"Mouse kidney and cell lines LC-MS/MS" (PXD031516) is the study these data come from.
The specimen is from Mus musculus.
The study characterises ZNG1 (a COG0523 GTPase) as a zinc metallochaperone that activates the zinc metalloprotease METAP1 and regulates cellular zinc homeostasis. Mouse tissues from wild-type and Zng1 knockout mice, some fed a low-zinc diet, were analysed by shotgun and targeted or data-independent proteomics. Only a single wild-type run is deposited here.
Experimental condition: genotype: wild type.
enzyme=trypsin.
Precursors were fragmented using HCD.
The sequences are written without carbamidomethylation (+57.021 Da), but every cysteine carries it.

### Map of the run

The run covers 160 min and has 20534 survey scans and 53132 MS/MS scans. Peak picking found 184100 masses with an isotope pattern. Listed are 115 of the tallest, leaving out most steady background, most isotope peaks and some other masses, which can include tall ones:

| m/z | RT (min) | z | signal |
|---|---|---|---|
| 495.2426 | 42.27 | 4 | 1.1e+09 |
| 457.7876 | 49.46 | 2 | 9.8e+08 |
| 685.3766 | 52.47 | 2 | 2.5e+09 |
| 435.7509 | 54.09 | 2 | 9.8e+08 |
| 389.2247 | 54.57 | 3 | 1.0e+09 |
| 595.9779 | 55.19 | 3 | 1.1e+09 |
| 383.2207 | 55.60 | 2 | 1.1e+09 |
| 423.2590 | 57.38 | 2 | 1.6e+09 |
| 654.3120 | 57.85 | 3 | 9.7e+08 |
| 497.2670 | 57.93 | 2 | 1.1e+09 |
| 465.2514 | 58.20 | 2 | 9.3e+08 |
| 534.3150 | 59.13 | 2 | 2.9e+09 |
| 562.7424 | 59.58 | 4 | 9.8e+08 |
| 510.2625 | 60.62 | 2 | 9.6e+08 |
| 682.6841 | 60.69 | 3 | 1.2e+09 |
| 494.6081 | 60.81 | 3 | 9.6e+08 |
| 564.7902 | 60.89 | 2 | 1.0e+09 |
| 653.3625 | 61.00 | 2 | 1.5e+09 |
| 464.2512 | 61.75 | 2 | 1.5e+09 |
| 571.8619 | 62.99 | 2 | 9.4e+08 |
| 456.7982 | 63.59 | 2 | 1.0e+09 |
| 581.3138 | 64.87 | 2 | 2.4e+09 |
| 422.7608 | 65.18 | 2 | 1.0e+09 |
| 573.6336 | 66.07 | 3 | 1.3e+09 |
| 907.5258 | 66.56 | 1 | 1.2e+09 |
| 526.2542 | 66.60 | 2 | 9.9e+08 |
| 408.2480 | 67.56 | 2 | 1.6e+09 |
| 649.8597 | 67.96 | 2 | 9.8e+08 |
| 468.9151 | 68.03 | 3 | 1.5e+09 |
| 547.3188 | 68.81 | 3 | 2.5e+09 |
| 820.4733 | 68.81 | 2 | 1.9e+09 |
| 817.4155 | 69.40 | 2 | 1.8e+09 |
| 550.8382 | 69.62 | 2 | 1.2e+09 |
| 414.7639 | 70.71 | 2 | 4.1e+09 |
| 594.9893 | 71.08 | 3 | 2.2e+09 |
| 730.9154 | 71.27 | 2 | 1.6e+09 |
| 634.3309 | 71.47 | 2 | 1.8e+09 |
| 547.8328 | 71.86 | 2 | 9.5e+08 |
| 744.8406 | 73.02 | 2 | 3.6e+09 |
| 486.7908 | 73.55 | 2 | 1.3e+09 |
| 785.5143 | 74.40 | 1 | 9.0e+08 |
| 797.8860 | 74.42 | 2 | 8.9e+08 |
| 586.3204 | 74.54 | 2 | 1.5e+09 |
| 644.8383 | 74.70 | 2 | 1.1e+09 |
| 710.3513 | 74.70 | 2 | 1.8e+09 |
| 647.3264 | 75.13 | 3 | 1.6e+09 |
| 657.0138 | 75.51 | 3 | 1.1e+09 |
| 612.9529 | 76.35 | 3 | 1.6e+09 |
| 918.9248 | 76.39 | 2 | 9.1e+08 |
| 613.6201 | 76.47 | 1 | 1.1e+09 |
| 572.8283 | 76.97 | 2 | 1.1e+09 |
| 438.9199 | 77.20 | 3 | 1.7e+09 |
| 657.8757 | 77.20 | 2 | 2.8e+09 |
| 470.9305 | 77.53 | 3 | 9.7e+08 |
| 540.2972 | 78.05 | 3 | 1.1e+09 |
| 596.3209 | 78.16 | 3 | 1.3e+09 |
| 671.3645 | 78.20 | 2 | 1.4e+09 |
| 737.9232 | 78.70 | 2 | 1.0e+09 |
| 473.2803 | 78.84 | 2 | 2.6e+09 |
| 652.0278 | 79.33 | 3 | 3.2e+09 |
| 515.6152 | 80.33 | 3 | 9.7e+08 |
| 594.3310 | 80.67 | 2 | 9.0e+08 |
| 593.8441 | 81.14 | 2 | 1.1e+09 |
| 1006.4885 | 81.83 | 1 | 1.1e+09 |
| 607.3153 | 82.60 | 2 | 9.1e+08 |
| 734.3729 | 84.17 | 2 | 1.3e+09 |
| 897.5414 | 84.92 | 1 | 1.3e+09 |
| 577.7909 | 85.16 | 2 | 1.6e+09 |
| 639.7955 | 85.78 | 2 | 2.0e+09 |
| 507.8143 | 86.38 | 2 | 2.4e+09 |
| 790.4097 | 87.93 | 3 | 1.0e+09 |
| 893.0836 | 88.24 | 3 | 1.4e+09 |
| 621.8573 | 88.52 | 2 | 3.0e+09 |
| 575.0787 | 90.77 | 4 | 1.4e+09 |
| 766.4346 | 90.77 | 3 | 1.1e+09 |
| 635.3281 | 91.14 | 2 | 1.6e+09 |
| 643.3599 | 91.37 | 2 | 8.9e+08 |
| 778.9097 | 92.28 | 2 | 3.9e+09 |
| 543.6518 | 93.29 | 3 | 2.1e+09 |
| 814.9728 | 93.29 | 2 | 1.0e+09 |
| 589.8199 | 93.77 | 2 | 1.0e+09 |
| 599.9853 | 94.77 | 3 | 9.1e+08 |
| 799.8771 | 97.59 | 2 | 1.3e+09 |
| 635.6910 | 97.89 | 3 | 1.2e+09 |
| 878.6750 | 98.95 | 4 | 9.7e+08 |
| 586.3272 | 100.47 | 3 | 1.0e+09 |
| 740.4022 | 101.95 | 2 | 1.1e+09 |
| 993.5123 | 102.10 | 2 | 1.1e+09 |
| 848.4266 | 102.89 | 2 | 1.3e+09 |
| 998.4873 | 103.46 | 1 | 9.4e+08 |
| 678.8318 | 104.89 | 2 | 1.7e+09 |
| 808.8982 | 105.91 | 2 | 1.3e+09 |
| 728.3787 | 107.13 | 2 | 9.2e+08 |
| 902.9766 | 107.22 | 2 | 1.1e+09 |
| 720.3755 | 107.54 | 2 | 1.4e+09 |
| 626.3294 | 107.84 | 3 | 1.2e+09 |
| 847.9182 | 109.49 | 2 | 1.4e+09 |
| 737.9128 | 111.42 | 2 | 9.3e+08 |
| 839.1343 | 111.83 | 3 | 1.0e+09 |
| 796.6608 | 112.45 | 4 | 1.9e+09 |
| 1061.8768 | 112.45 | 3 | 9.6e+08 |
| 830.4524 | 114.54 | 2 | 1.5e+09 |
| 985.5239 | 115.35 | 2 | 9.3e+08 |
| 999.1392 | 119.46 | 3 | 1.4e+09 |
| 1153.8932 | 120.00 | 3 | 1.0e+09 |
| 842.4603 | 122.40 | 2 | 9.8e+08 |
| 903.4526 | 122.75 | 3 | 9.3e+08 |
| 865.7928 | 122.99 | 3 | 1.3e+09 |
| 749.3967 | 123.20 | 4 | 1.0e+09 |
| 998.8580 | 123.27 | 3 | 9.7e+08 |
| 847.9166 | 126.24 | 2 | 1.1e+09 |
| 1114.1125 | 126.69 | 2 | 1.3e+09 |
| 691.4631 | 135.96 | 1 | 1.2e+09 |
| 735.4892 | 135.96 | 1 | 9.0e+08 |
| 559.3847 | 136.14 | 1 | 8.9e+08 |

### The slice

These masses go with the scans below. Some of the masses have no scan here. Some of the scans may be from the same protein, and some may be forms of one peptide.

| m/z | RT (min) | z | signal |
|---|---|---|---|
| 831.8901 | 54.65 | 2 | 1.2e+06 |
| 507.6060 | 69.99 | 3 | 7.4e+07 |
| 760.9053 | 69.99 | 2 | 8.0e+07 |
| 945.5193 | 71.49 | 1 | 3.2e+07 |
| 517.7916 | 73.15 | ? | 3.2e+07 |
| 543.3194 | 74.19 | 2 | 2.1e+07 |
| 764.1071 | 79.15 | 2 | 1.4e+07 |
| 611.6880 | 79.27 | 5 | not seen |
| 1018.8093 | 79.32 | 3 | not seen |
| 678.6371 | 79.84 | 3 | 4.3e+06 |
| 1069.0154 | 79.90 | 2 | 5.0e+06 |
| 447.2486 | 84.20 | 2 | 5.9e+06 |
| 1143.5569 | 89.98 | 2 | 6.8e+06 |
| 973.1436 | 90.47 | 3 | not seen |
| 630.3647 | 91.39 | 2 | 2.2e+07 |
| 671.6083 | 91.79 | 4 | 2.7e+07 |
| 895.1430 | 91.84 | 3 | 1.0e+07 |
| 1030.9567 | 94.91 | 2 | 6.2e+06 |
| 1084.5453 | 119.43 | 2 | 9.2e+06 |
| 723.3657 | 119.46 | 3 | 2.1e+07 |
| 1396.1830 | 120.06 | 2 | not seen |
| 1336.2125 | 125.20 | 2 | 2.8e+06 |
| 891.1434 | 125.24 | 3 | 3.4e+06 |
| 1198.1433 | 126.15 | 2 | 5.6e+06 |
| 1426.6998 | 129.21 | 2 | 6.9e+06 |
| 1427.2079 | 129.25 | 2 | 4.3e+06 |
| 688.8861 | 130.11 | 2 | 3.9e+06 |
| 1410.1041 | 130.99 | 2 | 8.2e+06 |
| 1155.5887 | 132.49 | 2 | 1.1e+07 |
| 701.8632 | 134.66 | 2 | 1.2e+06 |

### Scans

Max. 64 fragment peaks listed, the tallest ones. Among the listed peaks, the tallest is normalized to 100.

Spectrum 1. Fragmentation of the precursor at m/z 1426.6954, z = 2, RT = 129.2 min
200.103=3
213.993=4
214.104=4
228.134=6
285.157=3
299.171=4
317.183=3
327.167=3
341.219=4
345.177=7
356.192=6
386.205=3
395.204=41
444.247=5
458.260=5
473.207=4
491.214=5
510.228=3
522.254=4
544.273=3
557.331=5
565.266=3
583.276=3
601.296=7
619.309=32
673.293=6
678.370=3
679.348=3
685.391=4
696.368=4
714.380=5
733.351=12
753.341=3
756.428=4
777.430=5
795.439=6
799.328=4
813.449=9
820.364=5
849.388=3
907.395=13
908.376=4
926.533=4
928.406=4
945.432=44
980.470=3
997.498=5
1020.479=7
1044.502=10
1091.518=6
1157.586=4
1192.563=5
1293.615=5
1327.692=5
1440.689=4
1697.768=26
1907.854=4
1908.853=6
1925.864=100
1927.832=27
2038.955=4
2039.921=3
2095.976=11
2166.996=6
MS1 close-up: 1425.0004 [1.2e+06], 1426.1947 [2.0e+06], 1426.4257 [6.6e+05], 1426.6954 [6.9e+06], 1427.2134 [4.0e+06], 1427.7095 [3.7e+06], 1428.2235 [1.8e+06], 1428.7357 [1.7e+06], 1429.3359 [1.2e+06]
Likeliest peptide: VISTGVQAGIPMPCFTTALSFYDGYR as its M+1 isotope [99%]
Ion assignments: 395.204 y3; 510.228 y4; 673.293 y5; 820.364 y6; 907.395 y7; 1020.479 y8; 1091.518 y9; 1192.563 y10; 1293.615 y11; 1440.689 y12; 1697.768 y14; 849.388 y14++; 1925.864 y16; 2038.955 y17; 2095.976 y18; 2166.996 y19; 458.260 b5; 557.331 b6; 685.391 b7; 756.428 b8; 813.449 b9; 926.533 b10; 1907.854 y16-H2O; 1908.853 y16-NH3; 795.439 b9-H2O; 200.103 internal QA; 228.134 internal VQ; 285.157 internal GVQ; 299.171 internal VQA; 345.177 internal STGV; 356.192 internal GVQA; 386.205 internal TGVQ

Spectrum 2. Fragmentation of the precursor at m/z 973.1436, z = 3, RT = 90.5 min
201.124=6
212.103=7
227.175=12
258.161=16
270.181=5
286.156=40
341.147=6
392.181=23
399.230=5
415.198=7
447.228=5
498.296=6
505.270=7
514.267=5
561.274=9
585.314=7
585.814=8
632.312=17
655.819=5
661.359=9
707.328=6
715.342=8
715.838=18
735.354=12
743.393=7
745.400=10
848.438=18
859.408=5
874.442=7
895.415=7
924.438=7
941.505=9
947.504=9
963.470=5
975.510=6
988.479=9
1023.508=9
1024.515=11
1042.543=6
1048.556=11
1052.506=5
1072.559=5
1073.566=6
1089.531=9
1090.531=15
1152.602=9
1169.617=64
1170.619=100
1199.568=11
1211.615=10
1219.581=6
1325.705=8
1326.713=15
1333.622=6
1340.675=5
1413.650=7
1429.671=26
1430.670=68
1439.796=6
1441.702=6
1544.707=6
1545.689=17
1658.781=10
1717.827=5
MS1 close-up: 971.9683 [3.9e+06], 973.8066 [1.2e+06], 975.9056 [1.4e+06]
Likeliest peptide: GKPVQHFMNTSTFTEYTVLDESSVAK as its M+1 isotope [90%]
Ion assignments: 735.354 y7; 848.438 y8; 947.504 y9; 1048.556 y10; 1211.615 y11; 1340.675 y12; 1441.702 y13; 201.124 y2-NH3; 655.819 b12-H2O++

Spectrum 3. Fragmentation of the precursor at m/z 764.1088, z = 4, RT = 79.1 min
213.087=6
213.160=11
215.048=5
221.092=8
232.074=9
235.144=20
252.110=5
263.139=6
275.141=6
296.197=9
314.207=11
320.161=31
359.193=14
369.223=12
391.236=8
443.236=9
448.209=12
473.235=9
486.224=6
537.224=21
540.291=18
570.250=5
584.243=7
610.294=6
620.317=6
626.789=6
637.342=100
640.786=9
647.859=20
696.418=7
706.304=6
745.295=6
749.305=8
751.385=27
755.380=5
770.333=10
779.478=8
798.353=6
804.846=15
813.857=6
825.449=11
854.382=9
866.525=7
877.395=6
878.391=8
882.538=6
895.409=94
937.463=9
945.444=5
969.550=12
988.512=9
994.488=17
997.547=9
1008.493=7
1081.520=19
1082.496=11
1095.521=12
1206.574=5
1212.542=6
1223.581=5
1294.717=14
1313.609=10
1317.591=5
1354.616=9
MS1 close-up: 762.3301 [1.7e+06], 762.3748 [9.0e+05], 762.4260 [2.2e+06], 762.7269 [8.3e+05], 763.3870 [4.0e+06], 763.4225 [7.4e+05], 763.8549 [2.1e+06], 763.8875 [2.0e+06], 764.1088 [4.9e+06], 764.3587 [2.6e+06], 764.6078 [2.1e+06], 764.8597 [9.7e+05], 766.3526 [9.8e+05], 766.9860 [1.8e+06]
Likeliest peptide: VGYVSSDFGNHPTSHLMQSIPGMHNPDK as its M+1 isotope [90%]
Ion assignments: 359.193 y3; 473.235 y4; 610.294 y5; 798.353 y7; 895.409 y8; 448.209 y8++; 1008.493 y9; 1095.521 y10; 1223.581 y11; 1354.616 y12; 945.444 y17++; 1317.591 y24++; 320.161 b3; 877.395 y8-H2O; 878.391 y8-NH3; 537.224 internal PGMHN

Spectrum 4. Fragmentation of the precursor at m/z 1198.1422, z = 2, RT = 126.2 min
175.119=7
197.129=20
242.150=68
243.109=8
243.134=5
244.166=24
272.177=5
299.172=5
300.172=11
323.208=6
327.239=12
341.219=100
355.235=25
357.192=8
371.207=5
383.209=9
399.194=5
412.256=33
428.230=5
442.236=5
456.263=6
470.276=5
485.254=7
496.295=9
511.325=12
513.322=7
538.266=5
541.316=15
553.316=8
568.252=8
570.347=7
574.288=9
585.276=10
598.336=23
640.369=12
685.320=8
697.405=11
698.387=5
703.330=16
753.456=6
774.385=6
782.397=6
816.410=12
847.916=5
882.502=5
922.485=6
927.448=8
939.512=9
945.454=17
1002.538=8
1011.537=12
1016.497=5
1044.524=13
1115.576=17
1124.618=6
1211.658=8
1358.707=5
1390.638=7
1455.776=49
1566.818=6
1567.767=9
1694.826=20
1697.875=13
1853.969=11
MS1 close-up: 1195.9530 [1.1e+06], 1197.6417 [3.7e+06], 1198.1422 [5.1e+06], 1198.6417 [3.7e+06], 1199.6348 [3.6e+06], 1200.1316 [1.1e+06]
Likeliest peptide: AAVLWGVNQPFSIEEIEVAPPK as its M+1 isotope [99%]
Ion assignments: 244.166 y2; 341.219 y3; 412.256 y4; 511.325 y5; 640.369 y6; 753.456 y7; 882.502 y8; 1011.537 y9; 1124.618 y10; 1211.658 y11; 1455.776 y13; 1697.875 y15; 1853.969 y17; 242.150 b3; 355.235 b4; 541.316 b5; 598.336 b6; 697.405 b7; 939.512 b9; 323.208 y3-H2O; 1566.818 y14-NH3; 922.485 b9-NH3; 327.239 a4; 513.322 a5; 243.109 internal NQ; 243.134 internal IE; 272.177 internal LW-CO; 300.172 internal LW; 357.192 internal LWG; 456.263 internal VLWG; 470.276 internal AVLW; 574.288 internal PFSIE; 703.330 internal PFSIEE

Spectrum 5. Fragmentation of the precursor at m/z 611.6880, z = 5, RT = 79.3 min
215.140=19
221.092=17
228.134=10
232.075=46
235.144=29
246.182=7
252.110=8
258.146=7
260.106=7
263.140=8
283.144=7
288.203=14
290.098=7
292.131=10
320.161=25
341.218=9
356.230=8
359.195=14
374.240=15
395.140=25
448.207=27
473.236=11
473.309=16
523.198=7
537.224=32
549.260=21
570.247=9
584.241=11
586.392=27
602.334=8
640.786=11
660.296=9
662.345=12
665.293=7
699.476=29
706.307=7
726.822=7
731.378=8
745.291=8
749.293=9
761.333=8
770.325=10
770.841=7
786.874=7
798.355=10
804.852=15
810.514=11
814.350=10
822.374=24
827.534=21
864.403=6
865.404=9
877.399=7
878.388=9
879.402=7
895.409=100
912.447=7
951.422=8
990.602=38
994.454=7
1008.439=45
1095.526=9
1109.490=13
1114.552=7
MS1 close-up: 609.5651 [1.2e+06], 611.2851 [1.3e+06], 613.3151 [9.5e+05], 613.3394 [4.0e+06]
Likeliest peptide: VGYVSSDFGNHPTSHLMQSIPGMHNPDK as its M+2 isotope [55%]
Ion assignments: 359.195 y3; 473.236 y4; 798.355 y7; 895.409 y8; 448.207 y8++; 1095.526 y10; 320.161 b3; 877.399 y8-H2O; 878.388 y8-NH3; 1008.439 b10-H2O; 290.098 internal SSD; 537.224 internal PGMHN

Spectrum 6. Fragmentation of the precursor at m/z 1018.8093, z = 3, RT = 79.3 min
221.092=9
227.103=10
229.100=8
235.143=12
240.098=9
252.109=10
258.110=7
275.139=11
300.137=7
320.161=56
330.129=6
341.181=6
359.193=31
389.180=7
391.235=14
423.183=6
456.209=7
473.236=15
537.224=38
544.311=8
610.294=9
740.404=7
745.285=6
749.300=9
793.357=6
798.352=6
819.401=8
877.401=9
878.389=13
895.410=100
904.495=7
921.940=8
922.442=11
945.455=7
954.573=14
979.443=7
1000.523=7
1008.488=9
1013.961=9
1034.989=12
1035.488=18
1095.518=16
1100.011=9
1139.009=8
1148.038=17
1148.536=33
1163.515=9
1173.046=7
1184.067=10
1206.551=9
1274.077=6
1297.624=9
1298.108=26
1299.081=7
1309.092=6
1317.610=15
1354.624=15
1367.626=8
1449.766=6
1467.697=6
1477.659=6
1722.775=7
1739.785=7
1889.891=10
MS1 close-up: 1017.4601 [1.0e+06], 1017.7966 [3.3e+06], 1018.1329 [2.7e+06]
Likeliest peptide: VGYVSSDFGNHPTSHLMQSIPGMHNPDK as its M+2 isotope [99%]
Ion assignments: 359.193 y3; 473.236 y4; 610.294 y5; 798.352 y7; 895.410 y8; 1008.488 y9; 1095.518 y10; 1354.624 y12; 1467.697 y13; 1889.891 y17; 945.455 y17++; 1173.046 y21++; 1274.077 y23++; 1317.610 y24++; 320.161 b3; 1163.515 b11; 793.357 b15++; 979.443 b18++; 341.181 y3-H2O; 456.209 y4-NH3; 877.401 y8-H2O; 878.389 y8-NH3; 1206.551 y11-NH3; 1309.092 y24-NH3++; 1013.961 b19-H2O++; 1148.038 b22-NH3++; 221.092 internal GY; 252.109 internal NH; 423.183 internal PGMH; 537.224 internal PGMHN; 1148.536 b22-NH3++ isotope

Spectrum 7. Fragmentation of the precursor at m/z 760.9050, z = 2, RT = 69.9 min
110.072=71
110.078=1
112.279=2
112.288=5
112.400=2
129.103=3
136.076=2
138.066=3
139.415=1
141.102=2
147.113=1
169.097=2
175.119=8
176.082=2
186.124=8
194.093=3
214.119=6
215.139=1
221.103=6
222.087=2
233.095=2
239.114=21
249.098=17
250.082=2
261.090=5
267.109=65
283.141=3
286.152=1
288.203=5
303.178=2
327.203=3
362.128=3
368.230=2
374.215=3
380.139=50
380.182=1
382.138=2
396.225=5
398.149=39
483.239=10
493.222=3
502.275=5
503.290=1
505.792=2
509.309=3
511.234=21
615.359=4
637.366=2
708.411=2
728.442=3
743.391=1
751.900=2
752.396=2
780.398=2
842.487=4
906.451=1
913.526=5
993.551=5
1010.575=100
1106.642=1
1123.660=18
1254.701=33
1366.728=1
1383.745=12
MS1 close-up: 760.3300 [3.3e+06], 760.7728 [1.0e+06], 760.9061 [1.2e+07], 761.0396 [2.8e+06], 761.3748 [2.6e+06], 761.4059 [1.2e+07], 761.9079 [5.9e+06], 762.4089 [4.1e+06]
Likeliest peptide: HEMLPANLIQAQR [99%]
Ion assignments: 175.119 y1; 303.178 y2; 374.215 y3; 502.275 y4; 615.359 y5; 728.442 y6; 842.487 y7; 913.526 y8; 1010.575 y9; 505.792 y9++; 1123.660 y10; 1254.701 y11; 1383.745 y12; 267.109 b2; 398.149 b3; 511.234 b4; 906.451 b8; 286.152 y2-NH3; 993.551 y9-NH3; 1106.642 y10-NH3; 1366.728 y12-NH3; 249.098 b2-H2O; 380.139 b3-H2O; 493.222 b4-H2O; 239.114 a2; 483.239 a4; 751.900 prec-H2O++; 752.396 prec-NH3++; 141.102 internal PA-CO; 169.097 internal PA; 233.095 internal EM-CO; 261.090 internal EM; 283.141 internal PAN; 396.225 internal LPAN; 509.309 internal PANLI; 637.366 internal PANLIQ; 110.072 immonium H

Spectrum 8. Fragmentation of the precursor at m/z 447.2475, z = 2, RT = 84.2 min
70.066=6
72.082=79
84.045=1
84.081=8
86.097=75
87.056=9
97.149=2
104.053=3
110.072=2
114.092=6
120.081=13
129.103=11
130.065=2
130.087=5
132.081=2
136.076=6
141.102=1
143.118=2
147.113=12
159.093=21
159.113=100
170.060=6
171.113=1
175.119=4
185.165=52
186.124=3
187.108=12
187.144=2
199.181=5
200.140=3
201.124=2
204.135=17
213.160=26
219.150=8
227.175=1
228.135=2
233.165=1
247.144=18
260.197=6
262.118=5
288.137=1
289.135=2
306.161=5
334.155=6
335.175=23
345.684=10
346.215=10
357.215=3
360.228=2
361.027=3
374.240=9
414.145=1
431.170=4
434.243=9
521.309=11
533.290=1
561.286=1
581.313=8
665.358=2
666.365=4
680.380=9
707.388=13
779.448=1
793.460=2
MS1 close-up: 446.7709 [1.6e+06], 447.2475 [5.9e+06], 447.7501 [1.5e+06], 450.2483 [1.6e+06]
Likeliest peptide: SVWFNLK [99%]
Ion assignments: 147.113 y1; 260.197 y2; 374.240 y3; 521.309 y4; 707.388 y5; 187.108 b2; 129.103 y1-H2O; 130.087 y1-NH3; 357.215 y3-NH3; 345.684 y5-NH3++; 159.113 a2; 200.140 internal NL-CO; 228.135 internal NL; 262.118 internal FN; 306.161 internal WF-CO; 334.155 internal WF; 561.286 internal WFNL; 72.082 immonium V; 84.081 immonium K-NH3; 86.097 immonium L/I; 87.056 immonium N; 120.081 immonium F; 159.093 immonium W
Likely interfering peptide: VLVFVMGK, 2+, precursor 446.77. Ions: 204.135 y2; 213.160 b2; 335.175 y3; 434.243 y4; 581.313 y5; 680.380 y6; 793.460 y7

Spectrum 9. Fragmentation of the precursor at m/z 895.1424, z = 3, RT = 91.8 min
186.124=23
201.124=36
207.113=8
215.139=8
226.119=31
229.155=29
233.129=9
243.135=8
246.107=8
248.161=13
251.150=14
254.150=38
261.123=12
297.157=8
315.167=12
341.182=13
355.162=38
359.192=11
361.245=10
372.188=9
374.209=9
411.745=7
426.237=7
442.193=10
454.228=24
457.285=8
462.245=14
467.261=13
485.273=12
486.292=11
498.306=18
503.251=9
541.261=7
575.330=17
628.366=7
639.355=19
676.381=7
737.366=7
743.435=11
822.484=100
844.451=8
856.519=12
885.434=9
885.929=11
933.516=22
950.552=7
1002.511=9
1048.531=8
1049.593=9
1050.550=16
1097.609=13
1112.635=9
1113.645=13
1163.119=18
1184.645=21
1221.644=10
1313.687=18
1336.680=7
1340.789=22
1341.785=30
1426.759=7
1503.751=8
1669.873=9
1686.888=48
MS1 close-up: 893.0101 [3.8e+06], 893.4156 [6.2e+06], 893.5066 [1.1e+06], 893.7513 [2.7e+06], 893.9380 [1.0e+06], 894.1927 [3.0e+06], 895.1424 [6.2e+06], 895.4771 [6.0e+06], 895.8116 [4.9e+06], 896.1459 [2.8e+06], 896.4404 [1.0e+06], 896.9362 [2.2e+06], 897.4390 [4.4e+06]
Likeliest peptide: LSASPQEVGKPYLESFQPNLHITK [99%]
Ion assignments: 248.161 y2; 361.245 y3; 498.306 y4; 822.484 y7; 411.745 y7++; 950.552 y8; 1097.609 y9; 1184.645 y10; 1313.687 y11; 1426.759 y12; 1686.888 y14; 1163.119 y20++; 201.124 b2; 359.192 b4; 933.516 y8-NH3; 467.261 y8-NH3++; 1669.873 y14-NH3; 254.150 b3-H2O; 341.182 b4-H2O; 186.124 internal GK; 215.139 internal IT; 226.119 internal PQ; 233.129 internal PY-CO; 243.135 internal LE; 246.107 internal SAS; 251.150 internal LH; 261.123 internal PY; 355.162 internal PQE; 374.209 internal PYL; 442.193 internal SPQE; 454.228 internal PQEV; 462.245 internal PNLH; 503.251 internal PYLE; 575.330 internal PNLHI; 676.381 internal PNLHIT

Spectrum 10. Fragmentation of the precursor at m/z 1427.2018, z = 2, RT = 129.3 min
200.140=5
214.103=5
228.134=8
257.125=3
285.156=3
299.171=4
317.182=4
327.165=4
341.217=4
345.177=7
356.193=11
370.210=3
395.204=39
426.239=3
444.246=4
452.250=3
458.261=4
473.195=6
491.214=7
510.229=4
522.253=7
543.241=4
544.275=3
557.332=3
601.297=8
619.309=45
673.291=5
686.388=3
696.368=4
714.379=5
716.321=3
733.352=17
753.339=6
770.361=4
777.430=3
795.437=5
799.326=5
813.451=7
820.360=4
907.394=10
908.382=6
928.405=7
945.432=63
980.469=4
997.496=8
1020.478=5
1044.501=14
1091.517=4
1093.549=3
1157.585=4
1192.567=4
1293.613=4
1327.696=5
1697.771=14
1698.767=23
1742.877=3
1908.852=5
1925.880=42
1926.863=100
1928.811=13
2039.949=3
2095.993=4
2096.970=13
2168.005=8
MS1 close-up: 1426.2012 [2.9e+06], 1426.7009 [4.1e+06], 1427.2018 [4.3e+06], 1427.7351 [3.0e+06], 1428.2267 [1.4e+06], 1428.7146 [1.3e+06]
Likeliest peptide: VISTGVQAGIPMPCFTTALSFYDGYR as its M+2 isotope [99%]
Ion assignments: 395.204 y3; 510.229 y4; 673.291 y5; 820.360 y6; 907.394 y7; 1020.478 y8; 1091.517 y9; 1192.567 y10; 1293.613 y11; 1697.771 y14; 1925.880 y16; 2095.993 y18; 458.261 b5; 557.332 b6; 813.451 b9; 1908.852 y16-NH3; 795.437 b9-H2O; 1742.877 b17-H2O; 257.125 internal QAG; 285.156 internal GVQ; 299.171 internal VQA; 345.177 internal STGV; 356.193 internal GVQA; 370.210 internal QAGI; 1698.767 y14 isotope

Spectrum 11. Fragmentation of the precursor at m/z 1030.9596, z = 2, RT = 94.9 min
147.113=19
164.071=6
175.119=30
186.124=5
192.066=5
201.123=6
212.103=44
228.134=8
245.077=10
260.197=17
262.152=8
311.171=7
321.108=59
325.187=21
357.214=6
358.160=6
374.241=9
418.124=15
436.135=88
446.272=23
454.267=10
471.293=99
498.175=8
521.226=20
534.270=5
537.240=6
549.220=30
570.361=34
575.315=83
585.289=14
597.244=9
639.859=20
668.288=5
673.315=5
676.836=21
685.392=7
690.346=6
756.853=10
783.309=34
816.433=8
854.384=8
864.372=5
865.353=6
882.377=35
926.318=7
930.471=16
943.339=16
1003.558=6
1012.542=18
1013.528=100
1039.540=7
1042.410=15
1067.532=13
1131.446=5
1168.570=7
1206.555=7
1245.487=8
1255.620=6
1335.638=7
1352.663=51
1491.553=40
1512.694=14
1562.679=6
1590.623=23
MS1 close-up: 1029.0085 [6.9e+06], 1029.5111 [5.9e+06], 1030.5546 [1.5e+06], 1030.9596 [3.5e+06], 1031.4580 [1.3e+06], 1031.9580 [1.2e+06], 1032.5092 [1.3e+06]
Likeliest peptide: [Formyl]-YEDICPSTHNMDVPNIK [85%]
Ion assignments: 147.113 y1; 260.197 y2; 374.241 y3; 471.293 y4; 570.361 y5; 685.392 y6; 816.433 y7; 930.471 y8; 1067.532 y9; 534.270 y9++; 1168.570 y10; 1255.620 y11; 1352.663 y12; 676.836 y12++; 1512.694 y13; 756.853 y13++; 192.066 b1; 321.108 b2; 436.135 b3; 549.220 b4; 1131.446 b9; 1245.487 b10; 1491.553 b12; 1590.623 b13; 357.214 y3-NH3; 454.267 y4-NH3; 1335.638 y12-NH3; 418.124 b3-H2O; 164.071 a1; 521.226 a4; 212.103 internal PN; 228.134 internal NI; 245.077 internal ED; 311.171 internal VPN; 325.187 internal PNI; 358.160 internal EDI; 498.175 internal HNMD; 537.240 internal PSTHN; 668.288 internal PSTHNM

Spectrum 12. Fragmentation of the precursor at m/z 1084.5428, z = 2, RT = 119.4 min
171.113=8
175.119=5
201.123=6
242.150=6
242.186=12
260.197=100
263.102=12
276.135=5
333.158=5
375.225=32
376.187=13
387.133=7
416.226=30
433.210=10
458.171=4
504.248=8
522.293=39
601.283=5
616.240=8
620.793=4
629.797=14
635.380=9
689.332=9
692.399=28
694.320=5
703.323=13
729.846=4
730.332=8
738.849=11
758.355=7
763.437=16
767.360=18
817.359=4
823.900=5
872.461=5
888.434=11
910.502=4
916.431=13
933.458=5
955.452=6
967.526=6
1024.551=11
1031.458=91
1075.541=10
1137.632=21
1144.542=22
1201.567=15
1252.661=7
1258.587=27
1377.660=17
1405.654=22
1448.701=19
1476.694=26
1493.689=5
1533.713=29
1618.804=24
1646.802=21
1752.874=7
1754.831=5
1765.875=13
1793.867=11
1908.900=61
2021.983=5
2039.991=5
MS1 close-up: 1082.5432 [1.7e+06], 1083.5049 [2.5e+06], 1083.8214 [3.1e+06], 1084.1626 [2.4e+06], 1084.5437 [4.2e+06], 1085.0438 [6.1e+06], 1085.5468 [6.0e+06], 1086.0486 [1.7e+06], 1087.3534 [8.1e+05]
Likeliest peptide: ATSRPGCSVDLGGFAGLFDLK [99%]
Ion assignments: 260.197 y2; 375.225 y3; 522.293 y4; 635.380 y5; 692.399 y6; 763.437 y7; 910.502 y8; 967.526 y9; 1024.551 y10; 1137.632 y11; 1252.661 y12; 1752.874 y17; 416.226 b4; 730.332 b7; 817.359 b8; 916.431 b9; 1031.458 b10; 1144.542 b11; 1201.567 b12; 601.283 b12++; 1258.587 b13; 629.797 b13++; 1405.654 b14; 1476.694 b15; 738.849 b15++; 1533.713 b16; 767.360 b16++; 1646.802 b17; 823.900 b17++; 1793.867 b18; 1908.900 b19; 2021.983 b20; 242.186 y2-H2O; 620.793 b13-H2O++; 694.320 b14-H2O++; 729.846 b15-H2O++; 758.355 b16-H2O++; 888.434 b18-H2O++; 1377.660 a14; 1448.701 a15; 1618.804 a17; 1765.875 a18; 1075.541 prec-H2O++; 171.113 internal LG; 242.150 internal AGL; 263.102 internal FD; 276.135 internal GFA; 333.158 internal GGFA; 376.187 internal LFD; 433.210 internal GLFD; 616.240 internal PGCSVD

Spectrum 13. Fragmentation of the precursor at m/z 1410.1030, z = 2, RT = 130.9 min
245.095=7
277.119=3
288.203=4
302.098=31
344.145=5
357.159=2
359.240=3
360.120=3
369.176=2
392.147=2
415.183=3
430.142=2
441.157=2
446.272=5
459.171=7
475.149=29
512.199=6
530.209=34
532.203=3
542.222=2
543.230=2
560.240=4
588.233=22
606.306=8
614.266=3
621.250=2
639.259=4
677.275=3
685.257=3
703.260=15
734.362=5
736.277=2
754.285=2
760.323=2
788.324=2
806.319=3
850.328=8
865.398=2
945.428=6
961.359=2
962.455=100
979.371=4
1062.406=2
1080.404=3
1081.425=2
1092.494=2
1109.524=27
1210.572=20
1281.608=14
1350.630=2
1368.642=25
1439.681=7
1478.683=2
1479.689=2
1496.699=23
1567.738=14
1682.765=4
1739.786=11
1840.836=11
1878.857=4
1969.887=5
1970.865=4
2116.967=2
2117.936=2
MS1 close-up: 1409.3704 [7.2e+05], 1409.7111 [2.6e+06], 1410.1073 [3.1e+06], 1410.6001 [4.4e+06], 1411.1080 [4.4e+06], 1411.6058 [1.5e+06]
Likeliest peptide: [Acetyl]-MADDLDFETGDAGASATFPMQCSALR [99%]
Ion assignments: 288.203 y2; 359.240 y3; 446.272 y4; 606.306 y5; 734.362 y6; 865.398 y7; 962.455 y8; 1109.524 y9; 1210.572 y10; 1281.608 y11; 1368.642 y12; 1439.681 y13; 1496.699 y14; 1567.738 y15; 1682.765 y16; 1739.786 y17; 1840.836 y18; 1969.887 y19; 245.095 b2; 360.120 b3; 475.149 b4; 588.233 b5; 703.260 b6; 850.328 b7; 979.371 b8; 945.428 y8-NH3; 1092.494 y9-NH3; 1350.630 y12-H2O; 1478.683 y14-H2O; 961.359 b8-H2O; 1062.406 b9-H2O; 560.240 a5; 277.119 internal FE; 302.098 internal ADD; 344.145 internal DDL; 357.159 internal PMQ; 392.147 internal DFE; 415.183 internal ADDL; 459.171 internal DDLD; 1479.689 y14-H2O isotope

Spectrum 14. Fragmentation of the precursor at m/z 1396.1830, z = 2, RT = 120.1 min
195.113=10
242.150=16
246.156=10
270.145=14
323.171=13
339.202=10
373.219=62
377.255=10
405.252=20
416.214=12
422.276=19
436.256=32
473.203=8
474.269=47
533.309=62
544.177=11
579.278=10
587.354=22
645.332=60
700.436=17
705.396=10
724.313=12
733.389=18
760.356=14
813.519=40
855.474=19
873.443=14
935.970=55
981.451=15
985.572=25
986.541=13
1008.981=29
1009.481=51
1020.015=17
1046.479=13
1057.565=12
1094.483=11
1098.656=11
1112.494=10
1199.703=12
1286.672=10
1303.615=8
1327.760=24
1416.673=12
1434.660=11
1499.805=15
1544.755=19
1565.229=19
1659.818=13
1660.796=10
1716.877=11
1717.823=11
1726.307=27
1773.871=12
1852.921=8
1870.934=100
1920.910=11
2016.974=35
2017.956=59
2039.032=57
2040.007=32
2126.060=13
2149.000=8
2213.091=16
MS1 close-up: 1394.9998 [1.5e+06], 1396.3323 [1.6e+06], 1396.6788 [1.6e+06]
Likeliest peptide: SSLQYSSPAPGGCGDQTLGDLLLTPTR [99%]
Ion assignments: 373.219 y3; 474.269 y4; 587.354 y5; 700.436 y6; 813.519 y7; 985.572 y9; 1098.656 y10; 1199.703 y11; 1327.760 y12; 1499.805 y14; 1716.877 y16; 1773.871 y17; 1870.934 y18; 935.970 y18++; 2039.032 y20; 1020.015 y20++; 2126.060 y21; 2213.091 y22; 416.214 b4; 579.278 b5; 1852.921 y18-H2O; 270.145 b3-H2O; 242.150 internal LQ; 323.171 internal PAPG

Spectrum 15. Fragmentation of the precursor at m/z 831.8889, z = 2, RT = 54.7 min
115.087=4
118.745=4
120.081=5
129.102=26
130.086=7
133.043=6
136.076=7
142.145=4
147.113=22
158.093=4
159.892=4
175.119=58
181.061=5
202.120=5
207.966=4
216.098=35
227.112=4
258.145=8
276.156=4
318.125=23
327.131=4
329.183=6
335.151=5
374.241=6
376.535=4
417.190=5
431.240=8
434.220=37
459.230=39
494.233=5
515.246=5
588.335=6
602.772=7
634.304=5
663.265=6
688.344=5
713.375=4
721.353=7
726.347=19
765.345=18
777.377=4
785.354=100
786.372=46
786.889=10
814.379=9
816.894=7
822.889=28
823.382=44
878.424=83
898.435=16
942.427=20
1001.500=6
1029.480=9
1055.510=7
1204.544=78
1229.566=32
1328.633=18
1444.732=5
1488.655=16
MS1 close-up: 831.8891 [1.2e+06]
Likeliest peptide: SQSRPNDIMAEVCR [99%]
Ion assignments: 175.119 y1; 335.151 y2; 434.220 y3; 634.304 y5; 765.345 y6; 878.424 y7; 1204.544 y10; 602.772 y10++; 216.098 b2; 459.230 b4; 785.354 b7; 898.435 b8; 1029.480 b9; 515.246 b9++; 1229.566 b11; 1328.633 b12; 1488.655 b13; 158.093 y1-NH3; 318.125 y2-NH3; 417.190 y3-NH3; 431.240 a4; 822.889 prec-H2O++; 823.382 prec-NH3++; 327.131 internal PND; 133.043 immonium C(cam)

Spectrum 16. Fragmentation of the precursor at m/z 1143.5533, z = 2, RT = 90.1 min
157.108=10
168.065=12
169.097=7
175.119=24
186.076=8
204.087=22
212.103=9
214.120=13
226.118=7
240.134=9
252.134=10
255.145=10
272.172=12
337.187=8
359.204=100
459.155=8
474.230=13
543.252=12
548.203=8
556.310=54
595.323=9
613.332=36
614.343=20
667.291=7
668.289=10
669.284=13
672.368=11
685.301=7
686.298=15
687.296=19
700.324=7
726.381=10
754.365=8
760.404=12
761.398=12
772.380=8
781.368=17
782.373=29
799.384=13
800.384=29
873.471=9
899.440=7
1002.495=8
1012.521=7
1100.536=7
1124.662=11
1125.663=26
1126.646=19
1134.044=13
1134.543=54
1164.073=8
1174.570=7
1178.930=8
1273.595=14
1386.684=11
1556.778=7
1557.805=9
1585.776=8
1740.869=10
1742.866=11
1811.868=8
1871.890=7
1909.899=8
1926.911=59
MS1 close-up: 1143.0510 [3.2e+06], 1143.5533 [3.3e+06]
Likeliest peptide: RQEEAWVIGSVVACPEDSPR as its M+1 isotope [99%]
Ion assignments: 175.119 y1; 272.172 y2; 359.204 y3; 474.230 y4; 700.324 y6; 1273.595 y12; 1386.684 y13; 1742.866 y16; 1871.890 y17; 543.252 b4; 800.384 b6; 899.440 b7; 1012.521 b8; 1585.776 b14; 1811.868 b16; 1926.911 b17; 157.108 y1-H2O; 255.145 y2-NH3; 782.373 b6-H2O; 1909.899 b17-NH3; 772.380 a6; 1134.044 prec-H2O++; 1134.543 prec-NH3++

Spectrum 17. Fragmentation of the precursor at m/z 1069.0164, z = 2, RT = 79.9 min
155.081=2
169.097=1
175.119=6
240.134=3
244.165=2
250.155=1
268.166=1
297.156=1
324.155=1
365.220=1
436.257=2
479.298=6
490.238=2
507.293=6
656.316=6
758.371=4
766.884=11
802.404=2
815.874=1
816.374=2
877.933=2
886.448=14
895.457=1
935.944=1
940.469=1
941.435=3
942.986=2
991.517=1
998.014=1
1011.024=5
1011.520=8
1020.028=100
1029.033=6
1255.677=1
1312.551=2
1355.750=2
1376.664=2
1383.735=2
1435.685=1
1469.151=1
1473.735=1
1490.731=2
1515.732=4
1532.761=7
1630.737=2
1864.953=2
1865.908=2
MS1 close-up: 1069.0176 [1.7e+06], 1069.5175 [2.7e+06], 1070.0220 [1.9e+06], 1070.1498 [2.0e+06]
Likeliest peptide: GPLPAAPPTAPERQPS[Phospho]WER [98%]
Ion assignments: 175.119 y1; 490.238 y3; 1630.737 y13; 815.874 y13++; 155.081 b2; 268.166 b3; 365.220 b4; 436.257 b5; 507.293 b6; 1255.677 b13; 1383.735 b14; 656.316 y5-H3PO4; 940.469 y7-H3PO4; 1532.761 y13-H3PO4; 766.884 y13-H3PO4++; 802.404 y14-H3PO4++; 886.448 y16-H3PO4++; 942.986 y17-H3PO4++; 991.517 y18-H3PO4++; 250.155 b3-H2O; 1864.953 b18-H3PO4; 479.298 a6; 1355.750 a14; 1020.028 prec-H3PO4++; 169.097 internal PA; 240.134 internal PAA; 816.374 y13++ isotope

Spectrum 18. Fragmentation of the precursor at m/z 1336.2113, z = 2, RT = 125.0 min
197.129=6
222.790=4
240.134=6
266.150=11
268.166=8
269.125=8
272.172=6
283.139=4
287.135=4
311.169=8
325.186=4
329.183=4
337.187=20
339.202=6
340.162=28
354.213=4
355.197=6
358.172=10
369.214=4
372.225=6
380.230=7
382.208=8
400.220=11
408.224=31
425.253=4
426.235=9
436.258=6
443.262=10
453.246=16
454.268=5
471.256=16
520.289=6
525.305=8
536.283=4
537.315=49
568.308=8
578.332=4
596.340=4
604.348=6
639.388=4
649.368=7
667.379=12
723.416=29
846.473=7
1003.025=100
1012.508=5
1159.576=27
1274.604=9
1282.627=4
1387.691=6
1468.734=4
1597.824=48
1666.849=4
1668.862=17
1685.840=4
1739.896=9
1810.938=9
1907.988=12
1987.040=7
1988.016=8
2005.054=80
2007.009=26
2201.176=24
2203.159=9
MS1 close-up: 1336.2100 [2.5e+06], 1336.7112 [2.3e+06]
Likeliest peptide: AGLSAAPVPPAAAPLLDFSSDSVPPAPR [99%]
Ion assignments: 272.172 y2; 537.315 y5; 723.416 y7; 1012.508 y10; 1159.576 y11; 1274.604 y12; 1387.691 y13; 1597.824 y15; 1668.862 y16; 1739.896 y17; 1810.938 y18; 1907.988 y19; 2005.054 y20; 1003.025 y20++; 2201.176 y22; 329.183 b4; 400.220 b5; 471.256 b6; 568.308 b7; 667.379 b8; 520.289 y5-NH3; 1987.040 y20-H2O; 1988.016 y20-NH3; 311.169 b4-H2O; 382.208 b5-H2O; 453.246 b6-H2O; 649.368 b8-H2O; 372.225 a5; 443.262 a6; 639.388 a8; 197.129 internal PV; 240.134 internal AAP; 266.150 internal PPA; 268.166 internal APV; 337.187 internal PPAA; 339.202 internal AAPV; 408.224 internal PPAAA

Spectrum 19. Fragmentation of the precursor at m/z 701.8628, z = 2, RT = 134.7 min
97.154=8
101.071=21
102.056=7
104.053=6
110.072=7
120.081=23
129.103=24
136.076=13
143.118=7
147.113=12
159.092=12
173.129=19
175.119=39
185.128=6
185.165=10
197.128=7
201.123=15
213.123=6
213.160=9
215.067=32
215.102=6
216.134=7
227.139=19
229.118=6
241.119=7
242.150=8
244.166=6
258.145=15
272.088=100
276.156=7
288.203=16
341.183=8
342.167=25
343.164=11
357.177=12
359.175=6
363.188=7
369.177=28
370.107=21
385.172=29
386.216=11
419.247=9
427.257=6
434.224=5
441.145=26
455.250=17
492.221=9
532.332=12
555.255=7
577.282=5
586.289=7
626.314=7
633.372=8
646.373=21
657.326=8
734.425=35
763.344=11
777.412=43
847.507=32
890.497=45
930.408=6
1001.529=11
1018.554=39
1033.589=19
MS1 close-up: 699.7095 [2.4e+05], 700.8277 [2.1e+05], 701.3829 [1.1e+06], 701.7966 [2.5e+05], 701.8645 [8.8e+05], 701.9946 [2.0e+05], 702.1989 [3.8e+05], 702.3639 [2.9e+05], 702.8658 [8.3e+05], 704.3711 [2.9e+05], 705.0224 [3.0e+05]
Likeliest peptide: [Formyl]-GEGLQLMNLMLR [90%]
Ion assignments: 175.119 y1; 288.203 y2; 419.247 y3; 532.332 y4; 646.373 y5; 777.412 y6; 890.497 y7; 1018.554 y8; 215.067 b2; 272.088 b3; 385.172 b4; 626.314 b6; 1001.529 y8-NH3; 357.177 a4; 359.175 internal LMN; 101.071 immonium Q; 102.056 immonium E; 104.053 immonium M

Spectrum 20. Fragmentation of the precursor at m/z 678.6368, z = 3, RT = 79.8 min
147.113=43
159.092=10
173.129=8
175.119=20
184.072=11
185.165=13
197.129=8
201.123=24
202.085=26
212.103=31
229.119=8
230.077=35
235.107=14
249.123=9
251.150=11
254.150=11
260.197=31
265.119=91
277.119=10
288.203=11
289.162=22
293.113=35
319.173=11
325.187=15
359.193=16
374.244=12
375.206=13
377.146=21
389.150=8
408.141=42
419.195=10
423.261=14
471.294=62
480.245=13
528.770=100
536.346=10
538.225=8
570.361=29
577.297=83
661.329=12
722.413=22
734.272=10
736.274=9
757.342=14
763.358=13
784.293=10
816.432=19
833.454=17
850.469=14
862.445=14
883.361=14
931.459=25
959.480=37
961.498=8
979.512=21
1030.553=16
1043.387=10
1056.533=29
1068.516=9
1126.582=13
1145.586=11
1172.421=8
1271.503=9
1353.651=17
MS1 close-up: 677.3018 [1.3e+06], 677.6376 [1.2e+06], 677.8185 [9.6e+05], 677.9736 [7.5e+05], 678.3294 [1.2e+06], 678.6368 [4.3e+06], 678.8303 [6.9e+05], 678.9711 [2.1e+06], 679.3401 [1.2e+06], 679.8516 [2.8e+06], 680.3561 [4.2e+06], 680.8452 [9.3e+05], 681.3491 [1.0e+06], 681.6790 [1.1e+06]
Against scan 11, this peptide measures about 27.02 Da lighter. The peaks in common include scan 11's y1, y2, y3, y4, y5 and y7.
Likeliest peptide: YEDICPSTHN[Deamidated]MDVPNIK [99%]
Ion assignments: 147.113 y1; 260.197 y2; 374.244 y3; 471.294 y4; 570.361 y5; 816.432 y7; 931.459 y8; 1068.516 y9; 1353.651 y12; 757.342 y13++; 293.113 b2; 408.141 b3; 265.119 a2; 325.187 internal PNI; 389.150 internal DIC; 538.225 internal PSTHN[Deamidated]

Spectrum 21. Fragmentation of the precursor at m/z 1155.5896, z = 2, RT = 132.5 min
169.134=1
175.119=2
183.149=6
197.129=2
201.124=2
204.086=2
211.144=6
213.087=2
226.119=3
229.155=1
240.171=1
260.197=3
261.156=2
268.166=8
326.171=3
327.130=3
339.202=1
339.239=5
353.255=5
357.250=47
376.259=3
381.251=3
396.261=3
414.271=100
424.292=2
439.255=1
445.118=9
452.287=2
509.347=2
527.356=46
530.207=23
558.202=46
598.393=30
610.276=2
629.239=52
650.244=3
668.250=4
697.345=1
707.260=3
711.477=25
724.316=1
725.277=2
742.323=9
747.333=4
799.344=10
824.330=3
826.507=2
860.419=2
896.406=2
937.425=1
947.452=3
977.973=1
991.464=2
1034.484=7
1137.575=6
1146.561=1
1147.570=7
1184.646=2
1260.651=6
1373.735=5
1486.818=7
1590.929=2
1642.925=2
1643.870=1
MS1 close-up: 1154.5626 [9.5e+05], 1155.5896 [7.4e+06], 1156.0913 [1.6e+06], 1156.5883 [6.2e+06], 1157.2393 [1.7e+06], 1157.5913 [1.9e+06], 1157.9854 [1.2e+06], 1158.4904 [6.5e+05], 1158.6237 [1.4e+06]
Likeliest peptide: [Gln->pyro-Glu]-QEPDNTGVLLLLSSIHFQCR [90%]
Ion assignments: 175.119 y1; 610.276 y4; 747.333 y5; 860.419 y6; 947.452 y7; 1034.484 y8; 1147.570 y9; 1260.651 y10; 1373.735 y11; 1486.818 y12; 668.250 b6; 725.277 b7; 937.425 b9; 650.244 b6-H2O; 707.260 b7-H2O; 213.087 a2

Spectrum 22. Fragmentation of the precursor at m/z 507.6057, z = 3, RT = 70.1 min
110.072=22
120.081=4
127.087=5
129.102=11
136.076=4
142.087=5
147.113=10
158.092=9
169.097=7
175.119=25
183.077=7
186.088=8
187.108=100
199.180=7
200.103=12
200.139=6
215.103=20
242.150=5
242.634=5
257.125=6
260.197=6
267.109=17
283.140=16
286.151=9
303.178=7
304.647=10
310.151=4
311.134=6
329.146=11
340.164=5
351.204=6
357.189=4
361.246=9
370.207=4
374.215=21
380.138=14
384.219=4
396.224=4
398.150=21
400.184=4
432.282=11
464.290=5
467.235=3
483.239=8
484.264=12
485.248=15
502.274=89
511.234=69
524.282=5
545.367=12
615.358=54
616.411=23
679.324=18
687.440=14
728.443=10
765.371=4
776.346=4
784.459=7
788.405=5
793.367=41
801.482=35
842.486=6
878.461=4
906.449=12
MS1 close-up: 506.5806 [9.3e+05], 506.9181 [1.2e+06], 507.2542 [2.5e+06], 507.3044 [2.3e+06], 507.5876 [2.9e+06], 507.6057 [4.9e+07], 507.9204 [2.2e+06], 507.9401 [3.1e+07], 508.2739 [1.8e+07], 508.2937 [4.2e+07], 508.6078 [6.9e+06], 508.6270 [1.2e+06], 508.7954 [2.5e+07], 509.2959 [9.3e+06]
The same neutral mass as scan 7, at another charge and at about the same time. Recurring here: that scan's b8, y1, y2, y3, y4, y5, y6 and y7.
Likeliest peptide: HEMLPANLIQAQR [99%]
Ion assignments: 175.119 y1; 303.178 y2; 374.215 y3; 502.274 y4; 615.358 y5; 728.443 y6; 842.486 y7; 267.109 b2; 398.150 b3; 511.234 b4; 304.647 b5++; 679.324 b6; 340.164 b6++; 793.367 b7; 906.449 b8; 158.092 y1-NH3; 286.151 y2-NH3; 357.189 y3-NH3; 484.264 y4-H2O; 485.248 y4-NH3; 380.138 b3-H2O; 776.346 b7-NH3; 483.239 a4; 765.371 a7; 878.461 a8; 169.097 internal PA; 186.088 internal AN; 200.103 internal QA; 242.150 internal IQ; 283.140 internal PAN; 396.224 internal LPAN; 110.072 immonium H

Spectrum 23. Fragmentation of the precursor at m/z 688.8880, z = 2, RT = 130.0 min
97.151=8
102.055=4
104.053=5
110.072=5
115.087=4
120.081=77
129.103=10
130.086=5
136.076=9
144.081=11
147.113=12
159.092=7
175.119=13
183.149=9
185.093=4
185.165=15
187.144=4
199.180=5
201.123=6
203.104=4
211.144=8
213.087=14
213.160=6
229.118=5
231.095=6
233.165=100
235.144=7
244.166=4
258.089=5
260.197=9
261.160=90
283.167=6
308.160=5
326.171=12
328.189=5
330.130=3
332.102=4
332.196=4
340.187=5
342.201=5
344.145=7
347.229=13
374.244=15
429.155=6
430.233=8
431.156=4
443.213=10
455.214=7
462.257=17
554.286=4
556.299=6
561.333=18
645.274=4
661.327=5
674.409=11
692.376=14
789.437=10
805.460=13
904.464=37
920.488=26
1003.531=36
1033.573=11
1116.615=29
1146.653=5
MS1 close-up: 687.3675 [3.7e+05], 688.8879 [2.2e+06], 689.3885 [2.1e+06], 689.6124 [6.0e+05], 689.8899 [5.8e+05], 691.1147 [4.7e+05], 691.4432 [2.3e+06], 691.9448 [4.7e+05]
Likeliest peptide: LFLVDDLVDSLK [99%]
Ion assignments: 147.113 y1; 260.197 y2; 347.229 y3; 462.257 y4; 674.409 y6; 789.437 y7; 904.464 y8; 1003.531 y9; 1116.615 y10; 261.160 b2; 374.244 b3; 129.103 y1-H2O; 130.086 y1-NH3; 233.165 a2; 185.165 internal LV-CO; 201.123 internal SL; 213.160 internal LV; 229.118 internal DL; 328.189 internal LVD; 330.130 internal VDD; 344.145 internal DDL; 443.213 internal LVDD; 120.081 immonium F

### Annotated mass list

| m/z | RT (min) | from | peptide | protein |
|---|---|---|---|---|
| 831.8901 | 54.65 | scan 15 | SQSRPNDIMAEVCR | Prkaa1 |
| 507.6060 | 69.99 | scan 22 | HEMLPANLIQAQR | Pgd |
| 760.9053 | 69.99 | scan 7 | HEMLPANLIQAQR | Pgd |
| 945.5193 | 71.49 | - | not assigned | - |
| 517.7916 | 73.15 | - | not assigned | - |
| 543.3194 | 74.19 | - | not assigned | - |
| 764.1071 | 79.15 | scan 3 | VGYVSSDFGNHPTSHLMQSIPGMHNPDK as its M+1 isotope | Ogt |
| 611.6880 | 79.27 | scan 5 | VGYVSSDFGNHPTSHLMQSIPGMHNPDK as its M+2 isotope (uncertain) | Ogt, if the peptide is right |
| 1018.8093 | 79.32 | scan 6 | VGYVSSDFGNHPTSHLMQSIPGMHNPDK as its M+2 isotope | Ogt |
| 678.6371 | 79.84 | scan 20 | YEDICPSTHN[Deamidated]MDVPNIK | Eif5a (or a close relative) |
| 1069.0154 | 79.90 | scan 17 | GPLPAAPPTAPERQPS[Phospho]WER | Rtn4 |
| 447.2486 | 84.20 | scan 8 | SVWFNLK | Mrps5 |
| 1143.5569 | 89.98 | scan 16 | RQEEAWVIGSVVACPEDSPR as its M+1 isotope | Gart |
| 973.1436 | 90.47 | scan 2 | GKPVQHFMNTSTFTEYTVLDESSVAK as its M+1 isotope | Adh7 |
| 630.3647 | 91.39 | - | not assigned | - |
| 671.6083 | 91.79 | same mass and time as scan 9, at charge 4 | LSASPQEVGKPYLESFQPNLHITK | Rtn4 |
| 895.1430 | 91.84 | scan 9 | LSASPQEVGKPYLESFQPNLHITK | Rtn4 |
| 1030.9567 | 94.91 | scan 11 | [Formyl]-YEDICPSTHNMDVPNIK | Eif5a (or a close relative) |
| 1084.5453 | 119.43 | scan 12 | ATSRPGCSVDLGGFAGLFDLK | Gart |
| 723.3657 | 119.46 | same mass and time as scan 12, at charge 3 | ATSRPGCSVDLGGFAGLFDLK | Gart |
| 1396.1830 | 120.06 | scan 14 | SSLQYSSPAPGGCGDQTLGDLLLTPTR | Gart |
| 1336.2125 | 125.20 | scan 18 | AGLSAAPVPPAAAPLLDFSSDSVPPAPR | Rtn4 |
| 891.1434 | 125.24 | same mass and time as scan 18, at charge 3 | AGLSAAPVPPAAAPLLDFSSDSVPPAPR | Rtn4 |
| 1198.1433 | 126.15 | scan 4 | AAVLWGVNQPFSIEEIEVAPPK as its M+1 isotope | Adh7 |
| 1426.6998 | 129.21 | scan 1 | VISTGVQAGIPMPCFTTALSFYDGYR as its M+1 isotope | Pgd |
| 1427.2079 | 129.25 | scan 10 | VISTGVQAGIPMPCFTTALSFYDGYR as its M+2 isotope | Pgd |
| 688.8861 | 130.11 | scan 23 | LFLVDDLVDSLK | Rtn4 |
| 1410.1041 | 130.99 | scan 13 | [Acetyl]-MADDLDFETGDAGASATFPMQCSALR | Eif5a |
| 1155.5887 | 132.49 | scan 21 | [Gln->pyro-Glu]-QEPDNTGVLLLLSSIHFQCR | Ogt |
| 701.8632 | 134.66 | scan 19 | [Formyl]-GEGLQLMNLMLR | Ctnnbl1 |

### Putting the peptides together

- Scans 1, 7, 10 and 22: 2 peptides of 6-phosphogluconate dehydrogenase, decarboxylating (Pgd, Q9DCD0). These scans cover residues 409-447 of its 483 residues.
- Scans 2 and 4: 2 peptides of All-trans-retinol dehydrogenase [NAD(+)] ADH7 (Adh7, Q64437). These scans cover residues 12-33 and 134-159 of its 374 residues.
- Scans 3, 6 and 21: 2 peptides of UDP-N-acetylglucosamine--peptide N-acetylglucosaminyltransferase 110 kDa subunit (Ogt, Q8CGY8). These scans cover residues 50-69 and 558-585 of its 1046 residues. Scan 5 may belong here too.
- Scans 9, 17, 18 and 23: 4 peptides of Reticulon-4 (Rtn4, Q99P72). These scans cover residues 62-108, 765-788 and 1079-1090 of its 1162 residues.
- Scans 11, 13 and 20: 2 peptides of Eukaryotic translation initiation factor 5A-1 (Eif5a, P63242). These scans cover residues 1-26 and 69-85 of its 154 residues. 1 of the peptides could also come from a close relative.
- Scans 12, 14 and 16: 3 peptides of Trifunctional purine biosynthetic protein adenosine-3 (Gart, Q64737). These scans cover residues 460-480, 634-660 and 756-775 of its 1010 residues.